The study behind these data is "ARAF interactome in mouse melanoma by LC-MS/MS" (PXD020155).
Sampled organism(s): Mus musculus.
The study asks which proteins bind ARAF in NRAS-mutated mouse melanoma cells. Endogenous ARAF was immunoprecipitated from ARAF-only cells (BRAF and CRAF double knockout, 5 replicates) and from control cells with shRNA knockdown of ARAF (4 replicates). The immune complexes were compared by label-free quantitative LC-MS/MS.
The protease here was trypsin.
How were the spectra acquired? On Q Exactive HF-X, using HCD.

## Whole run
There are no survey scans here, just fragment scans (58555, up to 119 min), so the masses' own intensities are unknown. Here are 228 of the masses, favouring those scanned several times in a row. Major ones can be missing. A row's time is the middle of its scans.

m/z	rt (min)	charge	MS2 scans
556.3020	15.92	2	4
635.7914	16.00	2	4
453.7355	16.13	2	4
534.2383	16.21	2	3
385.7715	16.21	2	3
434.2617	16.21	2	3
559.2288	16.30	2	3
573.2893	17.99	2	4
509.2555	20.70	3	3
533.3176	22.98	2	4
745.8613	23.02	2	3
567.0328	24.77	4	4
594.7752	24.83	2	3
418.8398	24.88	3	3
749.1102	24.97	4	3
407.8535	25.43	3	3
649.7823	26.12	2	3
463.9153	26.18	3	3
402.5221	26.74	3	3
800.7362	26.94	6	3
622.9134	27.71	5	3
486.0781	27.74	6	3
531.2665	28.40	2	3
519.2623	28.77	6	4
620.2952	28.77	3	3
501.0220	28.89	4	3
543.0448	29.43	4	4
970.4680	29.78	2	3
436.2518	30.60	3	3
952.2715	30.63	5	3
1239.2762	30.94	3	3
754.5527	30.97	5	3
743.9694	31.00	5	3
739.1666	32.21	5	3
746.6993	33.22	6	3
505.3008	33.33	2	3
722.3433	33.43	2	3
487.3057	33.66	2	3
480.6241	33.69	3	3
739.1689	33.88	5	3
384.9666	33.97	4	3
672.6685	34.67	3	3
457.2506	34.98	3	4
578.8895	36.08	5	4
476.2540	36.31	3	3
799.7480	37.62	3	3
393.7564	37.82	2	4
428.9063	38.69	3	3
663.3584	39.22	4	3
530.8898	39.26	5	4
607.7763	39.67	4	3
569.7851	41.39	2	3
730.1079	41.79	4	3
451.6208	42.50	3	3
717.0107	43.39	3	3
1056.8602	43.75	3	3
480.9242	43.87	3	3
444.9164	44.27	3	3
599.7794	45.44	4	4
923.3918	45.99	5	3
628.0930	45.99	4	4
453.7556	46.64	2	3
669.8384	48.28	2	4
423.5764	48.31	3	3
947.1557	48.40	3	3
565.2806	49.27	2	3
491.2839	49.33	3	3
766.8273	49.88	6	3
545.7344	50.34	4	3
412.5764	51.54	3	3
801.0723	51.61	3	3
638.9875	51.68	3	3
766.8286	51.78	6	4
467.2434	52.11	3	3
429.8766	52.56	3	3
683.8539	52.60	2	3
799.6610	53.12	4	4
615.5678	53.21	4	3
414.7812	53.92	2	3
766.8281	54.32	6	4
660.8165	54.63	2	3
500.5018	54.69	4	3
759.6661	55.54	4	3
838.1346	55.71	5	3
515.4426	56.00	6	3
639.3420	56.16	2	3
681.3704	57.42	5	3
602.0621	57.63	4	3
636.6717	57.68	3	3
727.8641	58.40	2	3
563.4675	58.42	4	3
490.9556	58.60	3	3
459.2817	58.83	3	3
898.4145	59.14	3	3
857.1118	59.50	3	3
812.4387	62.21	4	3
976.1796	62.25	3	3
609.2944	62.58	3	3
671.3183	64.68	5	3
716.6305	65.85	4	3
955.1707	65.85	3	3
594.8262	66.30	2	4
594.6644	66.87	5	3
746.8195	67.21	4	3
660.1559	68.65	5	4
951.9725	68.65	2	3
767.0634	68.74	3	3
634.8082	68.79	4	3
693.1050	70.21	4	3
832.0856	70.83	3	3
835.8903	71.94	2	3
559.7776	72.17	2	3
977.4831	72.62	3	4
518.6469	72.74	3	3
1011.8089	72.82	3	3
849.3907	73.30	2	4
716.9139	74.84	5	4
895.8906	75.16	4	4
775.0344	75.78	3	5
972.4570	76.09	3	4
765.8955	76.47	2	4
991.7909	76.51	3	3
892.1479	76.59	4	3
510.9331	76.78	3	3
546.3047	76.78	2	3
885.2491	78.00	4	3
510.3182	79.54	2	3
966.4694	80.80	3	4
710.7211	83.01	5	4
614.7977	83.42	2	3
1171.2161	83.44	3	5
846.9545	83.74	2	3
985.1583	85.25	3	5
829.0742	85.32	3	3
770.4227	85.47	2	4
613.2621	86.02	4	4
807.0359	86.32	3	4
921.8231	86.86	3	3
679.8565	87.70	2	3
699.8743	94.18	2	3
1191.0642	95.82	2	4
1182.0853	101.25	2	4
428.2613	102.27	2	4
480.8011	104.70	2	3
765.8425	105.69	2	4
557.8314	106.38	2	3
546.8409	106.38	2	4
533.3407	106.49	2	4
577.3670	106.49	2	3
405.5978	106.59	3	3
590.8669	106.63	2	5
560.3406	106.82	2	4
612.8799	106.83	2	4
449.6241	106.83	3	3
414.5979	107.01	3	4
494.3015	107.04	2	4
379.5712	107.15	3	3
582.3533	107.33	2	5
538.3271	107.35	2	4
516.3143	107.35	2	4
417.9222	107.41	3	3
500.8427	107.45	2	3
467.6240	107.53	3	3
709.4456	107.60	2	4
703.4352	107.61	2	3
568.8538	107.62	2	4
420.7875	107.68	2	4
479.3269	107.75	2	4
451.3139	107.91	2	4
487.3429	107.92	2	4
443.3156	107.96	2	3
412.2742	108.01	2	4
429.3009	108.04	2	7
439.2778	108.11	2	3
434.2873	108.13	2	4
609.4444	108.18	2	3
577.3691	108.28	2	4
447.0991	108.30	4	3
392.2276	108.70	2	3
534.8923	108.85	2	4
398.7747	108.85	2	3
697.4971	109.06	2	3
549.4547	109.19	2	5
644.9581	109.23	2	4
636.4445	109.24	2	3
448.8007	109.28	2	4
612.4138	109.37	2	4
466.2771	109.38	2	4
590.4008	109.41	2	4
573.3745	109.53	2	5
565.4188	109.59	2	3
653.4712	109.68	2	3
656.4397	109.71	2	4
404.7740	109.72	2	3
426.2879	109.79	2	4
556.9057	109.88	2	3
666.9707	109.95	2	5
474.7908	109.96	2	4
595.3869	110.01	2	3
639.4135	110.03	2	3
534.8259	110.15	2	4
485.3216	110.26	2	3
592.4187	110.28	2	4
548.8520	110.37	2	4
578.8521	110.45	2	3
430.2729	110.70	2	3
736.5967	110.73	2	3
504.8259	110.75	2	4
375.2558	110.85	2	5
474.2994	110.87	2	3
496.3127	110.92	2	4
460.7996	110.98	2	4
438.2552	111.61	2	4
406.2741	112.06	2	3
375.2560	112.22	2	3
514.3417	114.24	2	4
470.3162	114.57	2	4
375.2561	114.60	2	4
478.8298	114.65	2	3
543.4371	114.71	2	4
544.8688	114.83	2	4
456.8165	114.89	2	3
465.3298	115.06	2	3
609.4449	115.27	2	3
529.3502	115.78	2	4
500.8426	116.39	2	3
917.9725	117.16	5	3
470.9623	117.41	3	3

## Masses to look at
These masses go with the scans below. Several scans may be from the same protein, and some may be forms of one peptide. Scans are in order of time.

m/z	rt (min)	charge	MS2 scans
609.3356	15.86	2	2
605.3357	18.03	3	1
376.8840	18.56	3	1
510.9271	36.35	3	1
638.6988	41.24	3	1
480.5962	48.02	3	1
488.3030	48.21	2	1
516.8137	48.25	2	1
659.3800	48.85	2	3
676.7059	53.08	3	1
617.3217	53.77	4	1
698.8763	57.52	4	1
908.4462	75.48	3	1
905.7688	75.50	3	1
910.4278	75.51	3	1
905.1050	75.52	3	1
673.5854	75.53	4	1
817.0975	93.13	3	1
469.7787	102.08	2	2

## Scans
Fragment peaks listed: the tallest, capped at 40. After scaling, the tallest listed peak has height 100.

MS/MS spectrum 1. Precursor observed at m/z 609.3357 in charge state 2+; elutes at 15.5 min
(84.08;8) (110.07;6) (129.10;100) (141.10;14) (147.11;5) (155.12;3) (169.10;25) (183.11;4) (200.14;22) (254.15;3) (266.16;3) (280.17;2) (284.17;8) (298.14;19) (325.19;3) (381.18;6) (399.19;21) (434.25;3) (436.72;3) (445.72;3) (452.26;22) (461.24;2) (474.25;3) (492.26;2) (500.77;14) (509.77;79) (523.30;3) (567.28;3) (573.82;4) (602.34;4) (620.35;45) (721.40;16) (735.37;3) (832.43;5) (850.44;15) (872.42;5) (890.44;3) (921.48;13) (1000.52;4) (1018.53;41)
Peptide candidates:
1. AKPAETPAPAHK	0.99
Source protein: Dihydrolipoyllysine-residue succinyltransferase component of 2-oxoglutarate dehydrogenase complex, mitochondrial (Dlst, Q9D2G2)
Peak annotations:
(84.08;8)[imm K-NH3] (110.07;6)[imm H] (129.10;100)[y(1)-H2O+] (141.10;14)[int. PA-CO] (147.11;5)[y(1)+] (155.12;3)[unassigned] (169.10;25)[int. PA] (183.11;4)[b(2)-NH3+] (200.14;22)[b(2)+] (254.15;3)[unassigned] (266.16;3)[y(2)-H2O+] (280.17;2)[b(3)-NH3+] (284.17;8)[y(2)+] (298.14;19)[int. PAE] (325.19;3)[unassigned] (381.18;6)[unassigned] (399.19;21)[int. PAET] (434.25;3)[y(4)-H2O+] (436.72;3)[unassigned] (445.72;3)[unassigned] (452.26;22)[y(4)+] (461.24;2)[y(9)++] (474.25;3)[int. PAPAH] (492.26;2)[unassigned] (500.77;14)[y(10)-H2O++] (509.77;79)[y(10)++] (523.30;3)[y(5)+] (567.28;3)[int. PAETPA] (573.82;4)[y(11)++] (602.34;4)[unassigned] (620.35;45)[y(6)+] (721.40;16)[y(7)+] (735.37;3)[unassigned] (832.43;5)[y(8)-H2O+] (850.44;15)[y(8)+] (872.42;5)[unassigned] (890.44;3)[unassigned] (921.48;13)[y(9)+] (1000.52;4)[y(10)-H2O+] (1018.53;41)[y(10)+]

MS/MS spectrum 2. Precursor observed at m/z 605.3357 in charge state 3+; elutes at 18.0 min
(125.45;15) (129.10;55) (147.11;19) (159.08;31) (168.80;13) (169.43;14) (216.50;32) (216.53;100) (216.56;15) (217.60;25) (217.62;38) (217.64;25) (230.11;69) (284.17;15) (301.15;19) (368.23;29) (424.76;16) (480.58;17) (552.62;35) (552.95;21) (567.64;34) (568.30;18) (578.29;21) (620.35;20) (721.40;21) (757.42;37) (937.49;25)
Against scan 1, this peptide measures about 596.33 Da heavier. Shared peaks include scan 1's y(1)+, y(2)+, y(6)+ and y(7)+.
Peptide candidates:
1. TGAAPAKAKPAETPAPAHK	0.90
Source protein: Dihydrolipoyllysine-residue succinyltransferase component of 2-oxoglutarate dehydrogenase complex, mitochondrial (Dlst, Q9D2G2)
Peak annotations:
(125.45;15)[unassigned] (129.10;55)[y(1)-H2O+] (147.11;19)[y(1)+] (159.08;31)[b(2)+] (168.80;13)[unassigned] (169.43;14)[unassigned] (216.50;32)[unassigned] (216.53;100)[unassigned] (216.56;15)[unassigned] (217.60;25)[unassigned] (217.62;38)[unassigned] (217.64;25)[unassigned] (230.11;69)[b(3)+] (284.17;15)[y(2)+] (301.15;19)[b(4)+] (368.23;29)[int. APAK] (424.76;16)[unassigned] (480.58;17)[unassigned] (552.62;35)[unassigned] (552.95;21)[unassigned] (567.64;34)[unassigned] (568.30;18)[unassigned] (578.29;21)[unassigned] (620.35;20)[y(6)+] (721.40;21)[y(7)+] (757.42;37)[y(15)++] (937.49;25)[unassigned]

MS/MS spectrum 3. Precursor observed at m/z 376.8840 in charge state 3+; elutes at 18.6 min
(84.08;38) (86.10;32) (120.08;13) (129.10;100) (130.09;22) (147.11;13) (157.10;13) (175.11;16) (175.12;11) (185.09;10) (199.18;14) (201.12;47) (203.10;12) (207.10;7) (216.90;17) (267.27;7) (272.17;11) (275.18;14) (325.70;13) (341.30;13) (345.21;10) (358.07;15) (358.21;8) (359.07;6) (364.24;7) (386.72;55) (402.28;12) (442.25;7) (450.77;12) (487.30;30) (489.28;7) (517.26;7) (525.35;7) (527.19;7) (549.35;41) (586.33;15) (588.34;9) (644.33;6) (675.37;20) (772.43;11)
Peptide candidates:
1. DLKPSTPRSK	0.99
Source protein: Nucleophosmin (Npm1, Q61937)
Peak annotations:
(84.08;38)[imm K-NH3] (86.10;32)[imm L/I] (120.08;13)[unassigned] (129.10;100)[y(1)-H2O+] (130.09;22)[y(1)-NH3+] (147.11;13)[y(1)+] (157.10;13)[unassigned] (175.11;16)[unassigned] (175.12;11)[unassigned] (185.09;10)[unassigned] (199.18;14)[unassigned] (201.12;47)[a(2)+] (203.10;12)[unassigned] (207.10;7)[unassigned] (216.90;17)[unassigned] (267.27;7)[unassigned] (272.17;11)[unassigned] (275.18;14)[unassigned] (325.70;13)[unassigned] (341.30;13)[unassigned] (345.21;10)[unassigned] (358.07;15)[unassigned] (358.21;8)[unassigned] (359.07;6)[unassigned] (364.24;7)[unassigned] (386.72;55)[y(7)++] (402.28;12)[unassigned] (442.25;7)[y(8)-NH3++] (450.77;12)[y(8)++] (487.30;30)[y(4)+] (489.28;7)[unassigned] (517.26;7)[unassigned] (525.35;7)[unassigned] (527.19;7)[unassigned] (549.35;41)[unassigned] (586.33;15)[unassigned] (588.34;9)[y(5)+] (644.33;6)[unassigned] (675.37;20)[y(6)+] (772.43;11)[y(7)+]

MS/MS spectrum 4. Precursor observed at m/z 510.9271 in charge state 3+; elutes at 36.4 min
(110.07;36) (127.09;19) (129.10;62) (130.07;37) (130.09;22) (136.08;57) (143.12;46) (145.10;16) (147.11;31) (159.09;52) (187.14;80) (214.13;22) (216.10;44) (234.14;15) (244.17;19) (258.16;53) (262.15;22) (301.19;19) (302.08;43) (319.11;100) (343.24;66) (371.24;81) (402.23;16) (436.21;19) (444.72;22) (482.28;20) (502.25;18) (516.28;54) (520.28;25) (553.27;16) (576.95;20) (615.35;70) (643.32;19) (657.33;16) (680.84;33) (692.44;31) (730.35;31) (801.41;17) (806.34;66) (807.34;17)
Peptide candidates:
1. GLDRSNSWVNTGPK	0.99
Source protein: Dedicator of cytokinesis protein 7 (Dock7, Q8R1A4)
Peak annotations:
(110.07;36)[unassigned] (127.09;19)[unassigned] (129.10;62)[y(1)-H2O+] (130.07;37)[unassigned] (130.09;22)[y(1)-NH3+] (136.08;57)[unassigned] (143.12;46)[a(2)+] (145.10;16)[unassigned] (147.11;31)[y(1)+] (159.09;52)[imm W] (187.14;80)[unassigned] (214.13;22)[unassigned] (216.10;44)[unassigned] (234.14;15)[unassigned] (244.17;19)[y(2)+] (258.16;53)[unassigned] (262.15;22)[unassigned] (301.19;19)[y(3)+] (302.08;43)[unassigned] (319.11;100)[unassigned] (343.24;66)[unassigned] (371.24;81)[unassigned] (402.23;16)[y(4)+] (436.21;19)[unassigned] (444.72;22)[unassigned] (482.28;20)[unassigned] (502.25;18)[unassigned] (516.28;54)[y(5)+] (520.28;25)[unassigned] (553.27;16)[unassigned] (576.95;20)[unassigned] (615.35;70)[y(6)+] (643.32;19)[b(6)+] (657.33;16)[unassigned] (680.84;33)[y(12)++] (692.44;31)[unassigned] (730.35;31)[b(7)+] (801.41;17)[unassigned] (806.34;66)[unassigned] (807.34;17)[unassigned]

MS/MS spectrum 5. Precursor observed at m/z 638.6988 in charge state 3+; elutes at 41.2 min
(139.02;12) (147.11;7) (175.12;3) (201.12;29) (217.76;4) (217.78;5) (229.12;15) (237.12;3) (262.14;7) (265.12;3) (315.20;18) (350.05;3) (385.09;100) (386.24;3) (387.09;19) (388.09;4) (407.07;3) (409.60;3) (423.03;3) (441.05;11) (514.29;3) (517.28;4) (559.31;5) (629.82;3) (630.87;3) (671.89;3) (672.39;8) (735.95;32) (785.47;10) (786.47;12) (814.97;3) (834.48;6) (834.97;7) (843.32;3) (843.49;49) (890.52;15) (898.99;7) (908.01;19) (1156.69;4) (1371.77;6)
Peptide candidates:
1. VEGGTPLFTLRKTGAAPAK	0.99
Source protein: Dihydrolipoyllysine-residue succinyltransferase component of 2-oxoglutarate dehydrogenase complex, mitochondrial (Dlst, Q9D2G2)
Peak annotations:
(139.02;12)[unassigned] (147.11;7)[y(1)+] (175.12;3)[unassigned] (201.12;29)[a(2)+] (217.76;4)[unassigned] (217.78;5)[unassigned] (229.12;15)[b(2)+] (237.12;3)[unassigned] (262.14;7)[unassigned] (265.12;3)[unassigned] (315.20;18)[y(3)+] (350.05;3)[unassigned] (385.09;100)[unassigned] (386.24;3)[y(4)+] (387.09;19)[unassigned] (388.09;4)[unassigned] (407.07;3)[unassigned] (409.60;3)[unassigned] (423.03;3)[unassigned] (441.05;11)[unassigned] (514.29;3)[y(6)+] (517.28;4)[unassigned] (559.31;5)[unassigned] (629.82;3)[unassigned] (630.87;3)[y(12)++] (671.89;3)[unassigned] (672.39;8)[unassigned] (735.95;32)[y(14)++] (785.47;10)[unassigned] (786.47;12)[y(15)++] (814.97;3)[y(16)++] (834.48;6)[y(17)-H2O++] (834.97;7)[y(17)-NH3++] (843.32;3)[unassigned] (843.49;49)[y(17)++] (890.52;15)[unassigned] (898.99;7)[y(18)-H2O++] (908.01;19)[y(18)++] (1156.69;4)[unassigned] (1371.77;6)[unassigned]

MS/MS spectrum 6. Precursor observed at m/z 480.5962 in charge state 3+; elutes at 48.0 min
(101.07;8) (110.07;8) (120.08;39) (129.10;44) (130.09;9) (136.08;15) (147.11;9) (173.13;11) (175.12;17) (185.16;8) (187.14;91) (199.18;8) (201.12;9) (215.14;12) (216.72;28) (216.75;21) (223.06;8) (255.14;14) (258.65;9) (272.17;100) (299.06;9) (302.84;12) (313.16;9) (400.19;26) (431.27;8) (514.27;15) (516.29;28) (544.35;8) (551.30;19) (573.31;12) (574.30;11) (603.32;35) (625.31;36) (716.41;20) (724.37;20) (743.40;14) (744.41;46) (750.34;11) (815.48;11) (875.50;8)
Peptide candidates:
1. RQDPQVLSPFPR	0.99
Source protein: Transcriptional repressor NF-X1 (Nfx1, B1AY10)
Peak annotations:
(101.07;8)[imm Q] (110.07;8)[unassigned] (120.08;39)[imm F] (129.10;44)[unassigned] (130.09;9)[unassigned] (136.08;15)[unassigned] (147.11;9)[unassigned] (173.13;11)[int. LS-CO] (175.12;17)[y(1)+] (185.16;8)[unassigned] (187.14;91)[unassigned] (199.18;8)[unassigned] (201.12;9)[int. LS] (215.14;12)[unassigned] (216.72;28)[unassigned] (216.75;21)[unassigned] (223.06;8)[unassigned] (255.14;14)[y(2)-NH3+] (258.65;9)[y(4)++] (272.17;100)[y(2)+] (299.06;9)[unassigned] (302.84;12)[unassigned] (313.16;9)[b(5)++] (400.19;26)[b(3)+] (431.27;8)[unassigned] (514.27;15)[unassigned] (516.29;28)[y(4)+] (544.35;8)[unassigned] (551.30;19)[unassigned] (573.31;12)[unassigned] (574.30;11)[unassigned] (603.32;35)[y(5)+] (625.31;36)[b(5)+] (716.41;20)[y(6)+] (724.37;20)[b(6)+] (743.40;14)[unassigned] (744.41;46)[unassigned] (750.34;11)[unassigned] (815.48;11)[y(7)+] (875.50;8)[unassigned]

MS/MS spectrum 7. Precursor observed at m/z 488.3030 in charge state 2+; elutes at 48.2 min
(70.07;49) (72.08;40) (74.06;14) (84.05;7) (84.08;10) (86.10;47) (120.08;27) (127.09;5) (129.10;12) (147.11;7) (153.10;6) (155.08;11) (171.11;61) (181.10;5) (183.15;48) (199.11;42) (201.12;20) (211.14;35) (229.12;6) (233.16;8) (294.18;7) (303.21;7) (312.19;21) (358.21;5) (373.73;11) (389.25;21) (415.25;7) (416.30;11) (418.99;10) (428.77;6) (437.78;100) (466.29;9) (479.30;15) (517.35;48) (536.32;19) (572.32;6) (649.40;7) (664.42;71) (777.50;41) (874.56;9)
Peptide candidates:
1. TPLFTLRK	0.99
Source protein: Dihydrolipoyllysine-residue succinyltransferase component of 2-oxoglutarate dehydrogenase complex, mitochondrial (Dlst, Q9D2G2)
Peak annotations:
(70.07;49)[imm P] (72.08;40)[unassigned] (74.06;14)[a(1)+] (84.05;7)[unassigned] (84.08;10)[imm K-NH3] (86.10;47)[imm L/I] (120.08;27)[imm F] (127.09;5)[unassigned] (129.10;12)[y(1)-H2O+] (147.11;7)[y(1)+] (153.10;6)[unassigned] (155.08;11)[unassigned] (171.11;61)[a(2)+] (181.10;5)[b(2)-H2O+] (183.15;48)[int. PL-CO] (199.11;42)[b(2)+] (201.12;20)[unassigned] (211.14;35)[int. PL] (229.12;6)[unassigned] (233.16;8)[unassigned] (294.18;7)[b(3)-H2O+] (303.21;7)[y(2)+] (312.19;21)[b(3)+] (358.21;5)[int. PLF] (373.73;11)[unassigned] (389.25;21)[y(6)++] (415.25;7)[b(7)++] (416.30;11)[y(3)+] (418.99;10)[unassigned] (428.77;6)[y(7)-H2O++] (437.78;100)[y(7)++] (466.29;9)[unassigned] (479.30;15)[parent-H2O++] (517.35;48)[y(4)+] (536.32;19)[unassigned] (572.32;6)[unassigned] (649.40;7)[unassigned] (664.42;71)[y(5)+] (777.50;41)[y(6)+] (874.56;9)[y(7)+]

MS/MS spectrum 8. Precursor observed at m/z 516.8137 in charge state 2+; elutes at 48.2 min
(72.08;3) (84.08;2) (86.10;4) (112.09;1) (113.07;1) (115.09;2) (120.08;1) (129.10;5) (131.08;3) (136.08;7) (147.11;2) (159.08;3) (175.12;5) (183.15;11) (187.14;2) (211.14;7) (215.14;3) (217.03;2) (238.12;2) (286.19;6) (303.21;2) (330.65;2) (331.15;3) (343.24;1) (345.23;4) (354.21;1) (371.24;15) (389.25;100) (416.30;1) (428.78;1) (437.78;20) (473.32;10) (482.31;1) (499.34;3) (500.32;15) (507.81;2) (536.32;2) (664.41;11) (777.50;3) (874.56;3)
Compared with scan 7, this peptide measures about 57.02 Da heavier. Shared peaks include that scan's y(1)+, y(2)+, y(3)+, y(5)+, y(6)+, y(6)++, y(7)+ and y(7)++.
Peptide candidates:
1. GTPLFTLRK	0.99
Source protein: Dihydrolipoyllysine-residue succinyltransferase component of 2-oxoglutarate dehydrogenase complex, mitochondrial (Dlst, Q9D2G2)
Peak annotations:
(72.08;3)[unassigned] (84.08;2)[imm K-NH3] (86.10;4)[imm L/I] (112.09;1)[imm R-NH3] (113.07;1)[unassigned] (115.09;2)[unassigned] (120.08;1)[imm F] (129.10;5)[y(1)-H2O+] (131.08;3)[a(2)+] (136.08;7)[unassigned] (147.11;2)[y(1)+] (159.08;3)[b(2)+] (175.12;5)[unassigned] (183.15;11)[int. PL-CO] (187.14;2)[int. TL-CO] (211.14;7)[int. PL] (215.14;3)[int. TL] (217.03;2)[unassigned] (238.12;2)[b(3)-H2O+] (286.19;6)[y(2)-NH3+] (303.21;2)[y(2)+] (330.65;2)[unassigned] (331.15;3)[unassigned] (343.24;1)[unassigned] (345.23;4)[unassigned] (354.21;1)[unassigned] (371.24;15)[int. TLR] (389.25;100)[y(6)++] (416.30;1)[y(3)+] (428.78;1)[y(7)-H2O++] (437.78;20)[y(7)++] (473.32;10)[unassigned] (482.31;1)[unassigned] (499.34;3)[y(4)-H2O+] (500.32;15)[y(4)-NH3+] (507.81;2)[parent-H2O++] (536.32;2)[unassigned] (664.41;11)[y(5)+] (777.50;3)[y(6)+] (874.56;3)[y(7)+]

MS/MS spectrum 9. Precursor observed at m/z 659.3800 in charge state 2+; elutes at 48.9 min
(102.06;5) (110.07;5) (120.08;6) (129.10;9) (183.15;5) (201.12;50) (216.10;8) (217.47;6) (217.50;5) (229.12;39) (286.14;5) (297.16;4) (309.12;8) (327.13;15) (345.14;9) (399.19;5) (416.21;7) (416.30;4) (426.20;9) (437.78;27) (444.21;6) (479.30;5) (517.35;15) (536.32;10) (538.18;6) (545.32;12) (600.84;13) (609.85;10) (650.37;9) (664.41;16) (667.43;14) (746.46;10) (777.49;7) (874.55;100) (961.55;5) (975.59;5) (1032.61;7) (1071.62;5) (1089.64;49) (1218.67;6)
Compared with scan 8, the neutral mass is about 285.13 Da heavier. The peaks in common include scan 8's y(3)+, y(5)+, y(6)+, y(7)+ and y(7)++. Shifted by that mass: that scan's b(2)+ to 444.21 (b(5)+ here).
Peptide candidates:
1. VEGGTPLFTLRK	0.99
Source protein: Dihydrolipoyllysine-residue succinyltransferase component of 2-oxoglutarate dehydrogenase complex, mitochondrial (Dlst, Q9D2G2)
Peak annotations:
(102.06;5)[imm E] (110.07;5)[unassigned] (120.08;6)[imm F] (129.10;9)[y(1)-H2O+] (183.15;5)[unassigned] (201.12;50)[a(2)+] (216.10;8)[int. GGT] (217.47;6)[unassigned] (217.50;5)[unassigned] (229.12;39)[b(2)+] (286.14;5)[b(3)+] (297.16;4)[unassigned] (309.12;8)[unassigned] (327.13;15)[unassigned] (345.14;9)[int. EGGT] (399.19;5)[unassigned] (416.21;7)[a(5)+] (416.30;4)[y(3)+] (426.20;9)[b(5)-H2O+] (437.78;27)[y(7)++] (444.21;6)[b(5)+] (479.30;5)[y(8)-H2O++] (517.35;15)[y(4)+] (536.32;10)[y(10)-H2O++] (538.18;6)[unassigned] (545.32;12)[y(10)++] (600.84;13)[y(11)-H2O++] (609.85;10)[y(11)++] (650.37;9)[parent-H2O++] (664.41;16)[y(5)+] (667.43;14)[unassigned] (746.46;10)[unassigned] (777.49;7)[y(6)+] (874.55;100)[y(7)+] (961.55;5)[unassigned] (975.59;5)[y(8)+] (1032.61;7)[y(9)+] (1071.62;5)[unassigned] (1089.64;49)[y(10)+] (1218.67;6)[y(11)+]

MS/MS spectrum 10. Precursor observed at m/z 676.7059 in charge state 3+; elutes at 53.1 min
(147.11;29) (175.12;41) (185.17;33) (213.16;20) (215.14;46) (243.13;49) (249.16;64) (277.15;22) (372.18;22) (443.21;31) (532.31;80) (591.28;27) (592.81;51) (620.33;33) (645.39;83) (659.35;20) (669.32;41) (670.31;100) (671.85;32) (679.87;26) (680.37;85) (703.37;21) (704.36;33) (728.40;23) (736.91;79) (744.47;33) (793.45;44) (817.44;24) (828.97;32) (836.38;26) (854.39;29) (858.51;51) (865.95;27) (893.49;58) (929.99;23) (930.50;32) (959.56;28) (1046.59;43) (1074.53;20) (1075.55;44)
Peptide candidates:
1. LEEAILGSIGARQEMVRR	0.90
Source protein: Dedicator of cytokinesis protein 7 (Dock7, Q8R1A4)
Peak annotations:
(147.11;29)[unassigned] (175.12;41)[y(1)+] (185.17;33)[unassigned] (213.16;20)[unassigned] (215.14;46)[a(2)+] (243.13;49)[b(2)+] (249.16;64)[unassigned] (277.15;22)[unassigned] (372.18;22)[b(3)+] (443.21;31)[b(4)+] (532.31;80)[unassigned] (591.28;27)[unassigned] (592.81;51)[unassigned] (620.33;33)[unassigned] (645.39;83)[unassigned] (659.35;20)[unassigned] (669.32;41)[unassigned] (670.31;100)[unassigned] (671.85;32)[y(12)-NH3++] (679.87;26)[unassigned] (680.37;85)[y(12)++] (703.37;21)[unassigned] (704.36;33)[unassigned] (728.40;23)[y(13)-NH3++] (736.91;79)[y(13)++] (744.47;33)[unassigned] (793.45;44)[y(14)++] (817.44;24)[unassigned] (828.97;32)[y(15)++] (836.38;26)[unassigned] (854.39;29)[unassigned] (858.51;51)[unassigned] (865.95;27)[unassigned] (893.49;58)[y(16)++] (929.99;23)[unassigned] (930.50;32)[unassigned] (959.56;28)[unassigned] (1046.59;43)[unassigned] (1074.53;20)[unassigned] (1075.55;44)[unassigned]

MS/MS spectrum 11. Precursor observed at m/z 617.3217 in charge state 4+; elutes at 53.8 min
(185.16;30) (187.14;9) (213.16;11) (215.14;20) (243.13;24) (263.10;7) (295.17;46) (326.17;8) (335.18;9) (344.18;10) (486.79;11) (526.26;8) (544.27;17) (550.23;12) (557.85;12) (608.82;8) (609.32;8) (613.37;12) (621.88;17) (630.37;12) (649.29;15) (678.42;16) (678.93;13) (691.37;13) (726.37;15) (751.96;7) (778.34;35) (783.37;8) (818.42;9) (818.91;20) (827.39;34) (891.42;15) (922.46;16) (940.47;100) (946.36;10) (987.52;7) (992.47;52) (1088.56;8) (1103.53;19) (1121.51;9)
Peptide candidates:
1. M[Oxidation]SSHTETSSFLQTLTGRLPTKK	0.60
Source protein: Dedicator of cytokinesis protein 7 (Dock7, Q8R1A4), if the peptide is right
Peak annotations:
(185.16;30)[unassigned] (187.14;9)[unassigned] (213.16;11)[unassigned] (215.14;20)[unassigned] (243.13;24)[unassigned] (263.10;7)[unassigned] (295.17;46)[unassigned] (326.17;8)[unassigned] (335.18;9)[unassigned] (344.18;10)[unassigned] (486.79;11)[unassigned] (526.26;8)[unassigned] (544.27;17)[unassigned] (550.23;12)[unassigned] (557.85;12)[y(10)++] (608.82;8)[unassigned] (609.32;8)[unassigned] (613.37;12)[y(11)-NH3++] (621.88;17)[y(11)++] (630.37;12)[unassigned] (649.29;15)[unassigned] (678.42;16)[y(12)++] (678.93;13)[unassigned] (691.37;13)[unassigned] (726.37;15)[unassigned] (751.96;7)[y(13)++] (778.34;35)[unassigned] (783.37;8)[unassigned] (818.42;9)[unassigned] (818.91;20)[unassigned] (827.39;34)[unassigned] (891.42;15)[unassigned] (922.46;16)[unassigned] (940.47;100)[unassigned] (946.36;10)[b(9)-H2O+] (987.52;7)[unassigned] (992.47;52)[unassigned] (1088.56;8)[unassigned] (1103.53;19)[unassigned] (1121.51;9)[unassigned]

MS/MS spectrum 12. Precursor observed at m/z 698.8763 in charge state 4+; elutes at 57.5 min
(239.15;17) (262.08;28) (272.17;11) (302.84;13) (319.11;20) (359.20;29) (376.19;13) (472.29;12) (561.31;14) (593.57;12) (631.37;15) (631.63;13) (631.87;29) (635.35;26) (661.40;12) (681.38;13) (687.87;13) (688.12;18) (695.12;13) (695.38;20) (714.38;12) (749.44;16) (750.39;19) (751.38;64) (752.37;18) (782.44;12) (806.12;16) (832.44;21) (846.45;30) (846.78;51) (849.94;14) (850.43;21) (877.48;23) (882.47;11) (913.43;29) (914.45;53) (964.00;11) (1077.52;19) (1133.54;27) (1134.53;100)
Peptide candidates:
1. VRPTREILEFPARDVYVPNTTYR	0.60
Source protein: Dedicator of cytokinesis protein 7 (Dock7, Q8R1A4), if the peptide is right
Peak annotations:
(239.15;17)[b(2)-NH3+] (262.08;28)[unassigned] (272.17;11)[unassigned] (302.84;13)[unassigned] (319.11;20)[unassigned] (359.20;29)[unassigned] (376.19;13)[y(6)++] (472.29;12)[unassigned] (561.31;14)[unassigned] (593.57;12)[unassigned] (631.37;15)[unassigned] (631.63;13)[unassigned] (631.87;29)[unassigned] (635.35;26)[unassigned] (661.40;12)[unassigned] (681.38;13)[b(17)+++] (687.87;13)[unassigned] (688.12;18)[unassigned] (695.12;13)[unassigned] (695.38;20)[unassigned] (714.38;12)[unassigned] (749.44;16)[unassigned] (750.39;19)[unassigned] (751.38;64)[y(6)+] (752.37;18)[unassigned] (782.44;12)[unassigned] (806.12;16)[unassigned] (832.44;21)[y(7)-H2O+] (846.45;30)[y(21)+++] (846.78;51)[y(21)+++ isotope] (849.94;14)[y(14)++] (850.43;21)[y(7)+] (877.48;23)[unassigned] (882.47;11)[unassigned] (913.43;29)[unassigned] (914.45;53)[y(15)++] (964.00;11)[unassigned] (1077.52;19)[unassigned] (1133.54;27)[unassigned] (1134.53;100)[unassigned]
Likely co-fragmented peptide: NM[Oxidation]GYYDYISPR (2+, m/z 697.81): b(2)+ 262.08, y(2)+ 272.17, b(3)+ 319.11, y(3)+ 359.20, y(4)+ 472.29, y(9)+ 1133.54

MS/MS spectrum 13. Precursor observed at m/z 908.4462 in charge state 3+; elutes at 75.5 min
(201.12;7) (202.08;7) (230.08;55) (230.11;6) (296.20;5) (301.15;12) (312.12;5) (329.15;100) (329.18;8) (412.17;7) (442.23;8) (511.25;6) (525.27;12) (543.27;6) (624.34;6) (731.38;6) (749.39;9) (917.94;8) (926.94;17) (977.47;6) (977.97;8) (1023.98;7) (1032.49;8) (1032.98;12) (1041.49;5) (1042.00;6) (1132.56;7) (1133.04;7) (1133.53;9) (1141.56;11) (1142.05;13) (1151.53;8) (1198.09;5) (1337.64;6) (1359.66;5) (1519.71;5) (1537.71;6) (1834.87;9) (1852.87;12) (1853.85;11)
Peptide candidates:
1. NDVITVQTPAFAESVTEGDVRW[Dioxidation]EK	0.35
Source protein: Dihydrolipoyllysine-residue succinyltransferase component of 2-oxoglutarate dehydrogenase complex, mitochondrial (Dlst, Q9D2G2), if the peptide is right
Peak annotations:
(201.12;7)[int. TV] (202.08;7)[a(2)+] (230.08;55)[b(2)+] (230.11;6)[int. QT] (296.20;5)[unassigned] (301.15;12)[a(3)+] (312.12;5)[b(3)-NH3+] (329.15;100)[b(3)+] (329.18;8)[int. TVQ] (412.17;7)[unassigned] (442.23;8)[b(4)+] (511.25;6)[unassigned] (525.27;12)[b(5)-H2O+] (543.27;6)[b(5)+] (624.34;6)[b(6)-H2O+] (731.38;6)[y(5)-H2O+] (749.39;9)[y(5)+] (917.94;8)[y(16)-H2O++] (926.94;17)[y(16)++] (977.47;6)[y(17)++] (977.97;8)[y(17)++ isotope] (1023.98;7)[unassigned] (1032.49;8)[y(8)-H2O+] (1032.98;12)[y(18)-NH3++] (1041.49;5)[y(18)++] (1042.00;6)[unassigned] (1132.56;7)[y(20)-H2O++] (1133.04;7)[y(20)-NH3++] (1133.53;9)[y(9)-H2O+] (1141.56;11)[y(20)++] (1142.05;13)[unassigned] (1151.53;8)[y(9)+] (1198.09;5)[y(21)++] (1337.64;6)[y(11)+] (1359.66;5)[unassigned] (1519.71;5)[y(13)-H2O+] (1537.71;6)[y(13)+] (1834.87;9)[y(16)-H2O+] (1852.87;12)[y(16)+] (1853.85;11)[unassigned]

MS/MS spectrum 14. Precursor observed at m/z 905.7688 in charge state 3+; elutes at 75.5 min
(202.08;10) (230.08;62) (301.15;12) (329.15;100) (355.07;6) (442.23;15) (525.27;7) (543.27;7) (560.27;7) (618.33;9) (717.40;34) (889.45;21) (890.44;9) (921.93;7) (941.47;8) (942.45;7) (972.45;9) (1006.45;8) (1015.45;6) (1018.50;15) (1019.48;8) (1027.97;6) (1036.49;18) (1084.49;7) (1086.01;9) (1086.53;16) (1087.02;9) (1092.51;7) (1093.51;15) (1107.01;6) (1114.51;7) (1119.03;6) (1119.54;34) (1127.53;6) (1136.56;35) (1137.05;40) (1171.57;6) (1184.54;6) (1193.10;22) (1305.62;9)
Peptide candidates:
1. NDVITVQTPAFAESVTEGDVRWEK, carrying an aluminium ion in place of three protons (+23.958 Da) at an undetermined site	0.40
Source protein: Dihydrolipoyllysine-residue succinyltransferase component of 2-oxoglutarate dehydrogenase complex, mitochondrial (Dlst, Q9D2G2), if the peptide is right
Peak annotations:
(202.08;10)[a(2)+] (230.08;62)[b(2)+] (301.15;12)[a(3)+] (329.15;100)[b(3)+] (355.07;6)[unassigned] (442.23;15)[b(4)+] (525.27;7)[b(5)-H2O+] (543.27;7)[b(5)+] (560.27;7)[y(9)++] (618.33;9)[y(4)+] (717.40;34)[y(5)+] (889.45;21)[y(7)+] (890.44;9)[unassigned] (921.93;7)[unassigned] (941.47;8)[unassigned] (942.45;7)[unassigned] (972.45;9)[unassigned] (1006.45;8)[unassigned] (1015.45;6)[unassigned] (1018.50;15)[y(8)+] (1019.48;8)[unassigned] (1027.97;6)[unassigned] (1036.49;18)[unassigned] (1084.49;7)[unassigned] (1086.01;9)[unassigned] (1086.53;16)[unassigned] (1087.02;9)[y(19)++] (1092.51;7)[unassigned] (1093.51;15)[unassigned] (1107.01;6)[unassigned] (1114.51;7)[unassigned] (1119.03;6)[unassigned] (1119.54;34)[y(9)+] (1127.53;6)[b(21)++] (1136.56;35)[unassigned] (1137.05;40)[unassigned] (1171.57;6)[unassigned] (1184.54;6)[unassigned] (1193.10;22)[unassigned] (1305.62;9)[unassigned]

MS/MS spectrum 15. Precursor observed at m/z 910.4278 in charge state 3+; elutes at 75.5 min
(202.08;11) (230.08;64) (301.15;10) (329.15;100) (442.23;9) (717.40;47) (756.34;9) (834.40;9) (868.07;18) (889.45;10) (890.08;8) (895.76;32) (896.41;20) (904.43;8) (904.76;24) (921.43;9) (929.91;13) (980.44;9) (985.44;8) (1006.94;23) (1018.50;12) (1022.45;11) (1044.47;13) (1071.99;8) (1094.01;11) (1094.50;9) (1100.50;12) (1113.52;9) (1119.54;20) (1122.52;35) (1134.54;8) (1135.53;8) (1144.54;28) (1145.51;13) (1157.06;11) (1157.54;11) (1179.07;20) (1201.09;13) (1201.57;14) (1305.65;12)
Peptide candidates:
1. NDVITVQTPAFAESVTEGDVRWEK with a calcium ion in place of two protons (+37.947 Da) (unlocalised)	0.90
Source protein: Dihydrolipoyllysine-residue succinyltransferase component of 2-oxoglutarate dehydrogenase complex, mitochondrial (Dlst, Q9D2G2)
Peak annotations:
(202.08;11)[a(2)+] (230.08;64)[b(2)+] (301.15;10)[a(3)+] (329.15;100)[b(3)+] (442.23;9)[b(4)+] (717.40;47)[y(5)+] (756.34;9)[unassigned] (834.40;9)[unassigned] (868.07;18)[unassigned] (889.45;10)[y(7)+] (890.08;8)[unassigned] (895.76;32)[unassigned] (896.41;20)[unassigned] (904.43;8)[parent-H2O+++] (904.76;24)[parent-NH3+++] (921.43;9)[unassigned] (929.91;13)[y(16)++] (980.44;9)[y(17)++] (985.44;8)[unassigned] (1006.94;23)[unassigned] (1018.50;12)[y(8)+] (1022.45;11)[unassigned] (1044.47;13)[y(18)++] (1071.99;8)[unassigned] (1094.01;11)[y(19)++] (1094.50;9)[unassigned] (1100.50;12)[unassigned] (1113.52;9)[unassigned] (1119.54;20)[y(9)+] (1122.52;35)[unassigned] (1134.54;8)[b(21)++] (1135.53;8)[y(20)-H2O++] (1144.54;28)[y(20)++] (1145.51;13)[unassigned] (1157.06;11)[unassigned] (1157.54;11)[unassigned] (1179.07;20)[unassigned] (1201.09;13)[y(21)++] (1201.57;14)[y(10)-NH3+] (1305.65;12)[y(11)+]

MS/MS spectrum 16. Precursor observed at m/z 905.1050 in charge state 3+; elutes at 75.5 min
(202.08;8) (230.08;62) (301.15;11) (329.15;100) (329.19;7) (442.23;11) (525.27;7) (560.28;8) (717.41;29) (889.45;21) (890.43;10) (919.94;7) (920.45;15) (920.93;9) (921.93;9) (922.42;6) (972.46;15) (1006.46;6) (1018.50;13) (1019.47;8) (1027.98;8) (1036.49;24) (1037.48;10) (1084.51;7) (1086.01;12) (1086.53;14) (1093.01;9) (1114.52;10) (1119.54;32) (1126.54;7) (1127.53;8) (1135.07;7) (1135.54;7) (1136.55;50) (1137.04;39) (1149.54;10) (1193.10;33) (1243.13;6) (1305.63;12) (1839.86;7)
Against scan 15, this peptide measures about 15.97 Da lighter. Recurring here: that scan's b(2)+, b(3)+, b(4)+, y(5)+, y(7)+, y(8)+, y(9)+ and y(11)+. Moved by the same mass, divided by the ion's charge: scan 15's b(21)++ to 1126.54, y(16)++ to 921.93, y(17)++ to 972.46, y(18)++ to 1036.49, y(19)++ to 1086.01.
Peptide candidates:
1. NDVITVQTPAFAESVTEGDVRWEK plus a sodium ion in place of a proton (+21.982 Da), site not determined	0.90
Source protein: Dihydrolipoyllysine-residue succinyltransferase component of 2-oxoglutarate dehydrogenase complex, mitochondrial (Dlst, Q9D2G2)
Peak annotations:
(202.08;8)[a(2)+] (230.08;62)[b(2)+] (301.15;11)[a(3)+] (329.15;100)[b(3)+] (329.19;7)[unassigned] (442.23;11)[b(4)+] (525.27;7)[b(5)-H2O+] (560.28;8)[y(9)++] (717.41;29)[y(5)+] (889.45;21)[y(7)+] (890.43;10)[unassigned] (919.94;7)[unassigned] (920.45;15)[unassigned] (920.93;9)[unassigned] (921.93;9)[y(16)++] (922.42;6)[unassigned] (972.46;15)[y(17)++] (1006.46;6)[unassigned] (1018.50;13)[y(8)+] (1019.47;8)[unassigned] (1027.98;8)[y(18)-NH3++] (1036.49;24)[y(18)++] (1037.48;10)[unassigned] (1084.51;7)[unassigned] (1086.01;12)[y(19)++] (1086.53;14)[unassigned] (1093.01;9)[unassigned] (1114.52;10)[unassigned] (1119.54;32)[y(9)+] (1126.54;7)[b(21)++] (1127.53;8)[y(20)-H2O++] (1135.07;7)[unassigned] (1135.54;7)[unassigned] (1136.55;50)[y(20)++] (1137.04;39)[unassigned] (1149.54;10)[unassigned] (1193.10;33)[y(21)++] (1243.13;6)[unassigned] (1305.63;12)[y(11)+] (1839.86;7)[unassigned]

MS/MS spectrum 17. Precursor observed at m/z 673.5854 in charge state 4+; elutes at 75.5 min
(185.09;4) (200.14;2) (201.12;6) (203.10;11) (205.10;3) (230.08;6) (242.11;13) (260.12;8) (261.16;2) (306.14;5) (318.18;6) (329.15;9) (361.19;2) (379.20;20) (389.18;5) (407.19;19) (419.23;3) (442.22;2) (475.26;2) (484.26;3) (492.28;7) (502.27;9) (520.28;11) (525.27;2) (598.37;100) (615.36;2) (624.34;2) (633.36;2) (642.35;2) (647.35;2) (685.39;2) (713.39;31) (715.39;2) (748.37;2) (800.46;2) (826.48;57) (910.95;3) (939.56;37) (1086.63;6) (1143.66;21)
Compared with scan 16, the neutral mass is about 21.98 Da lighter. Shared peaks include scan 16's b(2)+, b(3)+ and b(4)+. Shifted by that mass, divided by the ion's charge: scan 16's y(16)++ to 910.95.
Peptide candidates:
1. NDVITVQTPAFAESVTEGDVRWEK	0.60
Source protein: Dihydrolipoyllysine-residue succinyltransferase component of 2-oxoglutarate dehydrogenase complex, mitochondrial (Dlst, Q9D2G2), if the peptide is right
Peak annotations:
(185.09;4)[unassigned] (200.14;2)[unassigned] (201.12;6)[unassigned] (203.10;11)[unassigned] (205.10;3)[unassigned] (230.08;6)[b(2)+] (242.11;13)[unassigned] (260.12;8)[unassigned] (261.16;2)[unassigned] (306.14;5)[unassigned] (318.18;6)[unassigned] (329.15;9)[b(3)+] (361.19;2)[unassigned] (379.20;20)[unassigned] (389.18;5)[unassigned] (407.19;19)[unassigned] (419.23;3)[unassigned] (442.22;2)[b(4)+] (475.26;2)[unassigned] (484.26;3)[unassigned] (492.28;7)[unassigned] (502.27;9)[unassigned] (520.28;11)[unassigned] (525.27;2)[b(5)-H2O+] (598.37;100)[unassigned] (615.36;2)[unassigned] (624.34;2)[b(6)-H2O+] (633.36;2)[unassigned] (642.35;2)[b(6)+] (647.35;2)[unassigned] (685.39;2)[unassigned] (713.39;31)[unassigned] (715.39;2)[unassigned] (748.37;2)[unassigned] (800.46;2)[unassigned] (826.48;57)[unassigned] (910.95;3)[y(16)++] (939.56;37)[unassigned] (1086.63;6)[unassigned] (1143.66;21)[unassigned]

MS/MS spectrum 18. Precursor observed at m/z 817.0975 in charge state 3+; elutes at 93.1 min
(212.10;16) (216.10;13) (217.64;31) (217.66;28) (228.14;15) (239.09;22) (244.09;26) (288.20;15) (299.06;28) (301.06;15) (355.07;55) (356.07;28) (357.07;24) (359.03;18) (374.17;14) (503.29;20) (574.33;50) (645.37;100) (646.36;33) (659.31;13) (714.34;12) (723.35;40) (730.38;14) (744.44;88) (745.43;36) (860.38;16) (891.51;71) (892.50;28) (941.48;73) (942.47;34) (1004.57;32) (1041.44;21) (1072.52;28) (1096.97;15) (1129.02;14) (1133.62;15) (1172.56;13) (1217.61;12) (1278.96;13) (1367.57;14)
Peptide candidates:
1. SGTLNLKQDDPFELFVAATNIR	0.90
Source protein: RNA cytidine acetyltransferase (Nat10, Q8K224)
Peak annotations:
(212.10;16)[unassigned] (216.10;13)[int. TN] (217.64;31)[unassigned] (217.66;28)[unassigned] (228.14;15)[int. LN] (239.09;22)[unassigned] (244.09;26)[int. QD] (288.20;15)[y(2)+] (299.06;28)[unassigned] (301.06;15)[unassigned] (355.07;55)[unassigned] (356.07;28)[unassigned] (357.07;24)[unassigned] (359.03;18)[unassigned] (374.17;14)[int. PFE] (503.29;20)[y(4)+] (574.33;50)[y(5)+] (645.37;100)[y(6)+] (646.36;33)[unassigned] (659.31;13)[unassigned] (714.34;12)[b(13)-H2O++] (723.35;40)[b(13)++] (730.38;14)[unassigned] (744.44;88)[y(7)+] (745.43;36)[unassigned] (860.38;16)[unassigned] (891.51;71)[y(8)+] (892.50;28)[unassigned] (941.48;73)[unassigned] (942.47;34)[unassigned] (1004.57;32)[y(9)+] (1041.44;21)[unassigned] (1072.52;28)[b(10)+] (1096.97;15)[unassigned] (1129.02;14)[unassigned] (1133.62;15)[y(10)+] (1172.56;13)[unassigned] (1217.61;12)[unassigned] (1278.96;13)[unassigned] (1367.57;14)[unassigned]

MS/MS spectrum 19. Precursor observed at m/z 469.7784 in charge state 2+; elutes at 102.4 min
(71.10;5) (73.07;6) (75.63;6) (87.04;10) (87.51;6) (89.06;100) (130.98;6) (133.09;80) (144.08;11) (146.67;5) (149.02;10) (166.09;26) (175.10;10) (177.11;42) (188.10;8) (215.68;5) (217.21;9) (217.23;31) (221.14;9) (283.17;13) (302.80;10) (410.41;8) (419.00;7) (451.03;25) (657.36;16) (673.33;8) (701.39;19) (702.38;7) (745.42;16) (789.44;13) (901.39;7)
Peptide candidates: unknown

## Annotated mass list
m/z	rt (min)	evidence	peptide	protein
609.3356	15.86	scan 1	AKPAETPAPAHK	Dlst
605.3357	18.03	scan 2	TGAAPAKAKPAETPAPAHK	Dlst
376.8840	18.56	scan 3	DLKPSTPRSK	Npm1
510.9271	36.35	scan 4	GLDRSNSWVNTGPK	Dock7
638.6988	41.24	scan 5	VEGGTPLFTLRKTGAAPAK	Dlst
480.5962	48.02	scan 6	RQDPQVLSPFPR	Nfx1
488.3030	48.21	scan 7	TPLFTLRK	Dlst
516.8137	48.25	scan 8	GTPLFTLRK	Dlst
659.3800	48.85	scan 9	VEGGTPLFTLRK	Dlst
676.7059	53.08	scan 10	LEEAILGSIGARQEMVRR	Dock7
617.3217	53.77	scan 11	M[Oxidation]SSHTETSSFLQTLTGRLPTKK (uncertain)	Dock7, if the peptide is right
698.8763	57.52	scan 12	VRPTREILEFPARDVYVPNTTYR (uncertain)	Dock7, if the peptide is right
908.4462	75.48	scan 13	NDVITVQTPAFAESVTEGDVRW[Dioxidation]EK (only a guess)	Dlst, if the peptide is right
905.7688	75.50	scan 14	NDVITVQTPAFAESVTEGDVRWEK with an aluminium ion in place of three protons (+23.958 Da); the site is not settled (only a guess)	Dlst, if the peptide is right
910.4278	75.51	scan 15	NDVITVQTPAFAESVTEGDVRWEK with a calcium ion in place of two protons (+37.947 Da) (unlocalised)	Dlst
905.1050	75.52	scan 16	NDVITVQTPAFAESVTEGDVRWEK, carrying a sodium ion in place of a proton (+21.982 Da) at an undetermined site	Dlst
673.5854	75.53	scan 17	NDVITVQTPAFAESVTEGDVRWEK (uncertain)	Dlst, if the peptide is right
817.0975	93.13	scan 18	SGTLNLKQDDPFELFVAATNIR	Nat10
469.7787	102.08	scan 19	unlabelled	-

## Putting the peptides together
- Scans 1, 2, 5, 7, 8, 9, 15 and 16: 7 peptides of Dihydrolipoyllysine-residue succinyltransferase component of 2-oxoglutarate dehydrogenase complex, mitochondrial (Dlst, Q9D2G2). These scans cover residues 69-92 and 135-165 of its 454 residues. Scans 13, 14 and 17 may belong here too.
- Scans 4 and 10: 2 peptides of Dedicator of cytokinesis protein 7 (Dock7, Q8R1A4). These scans cover residues 923-936 and 1395-1412 of its 2130 residues. Scans 11 and 12 may belong here too.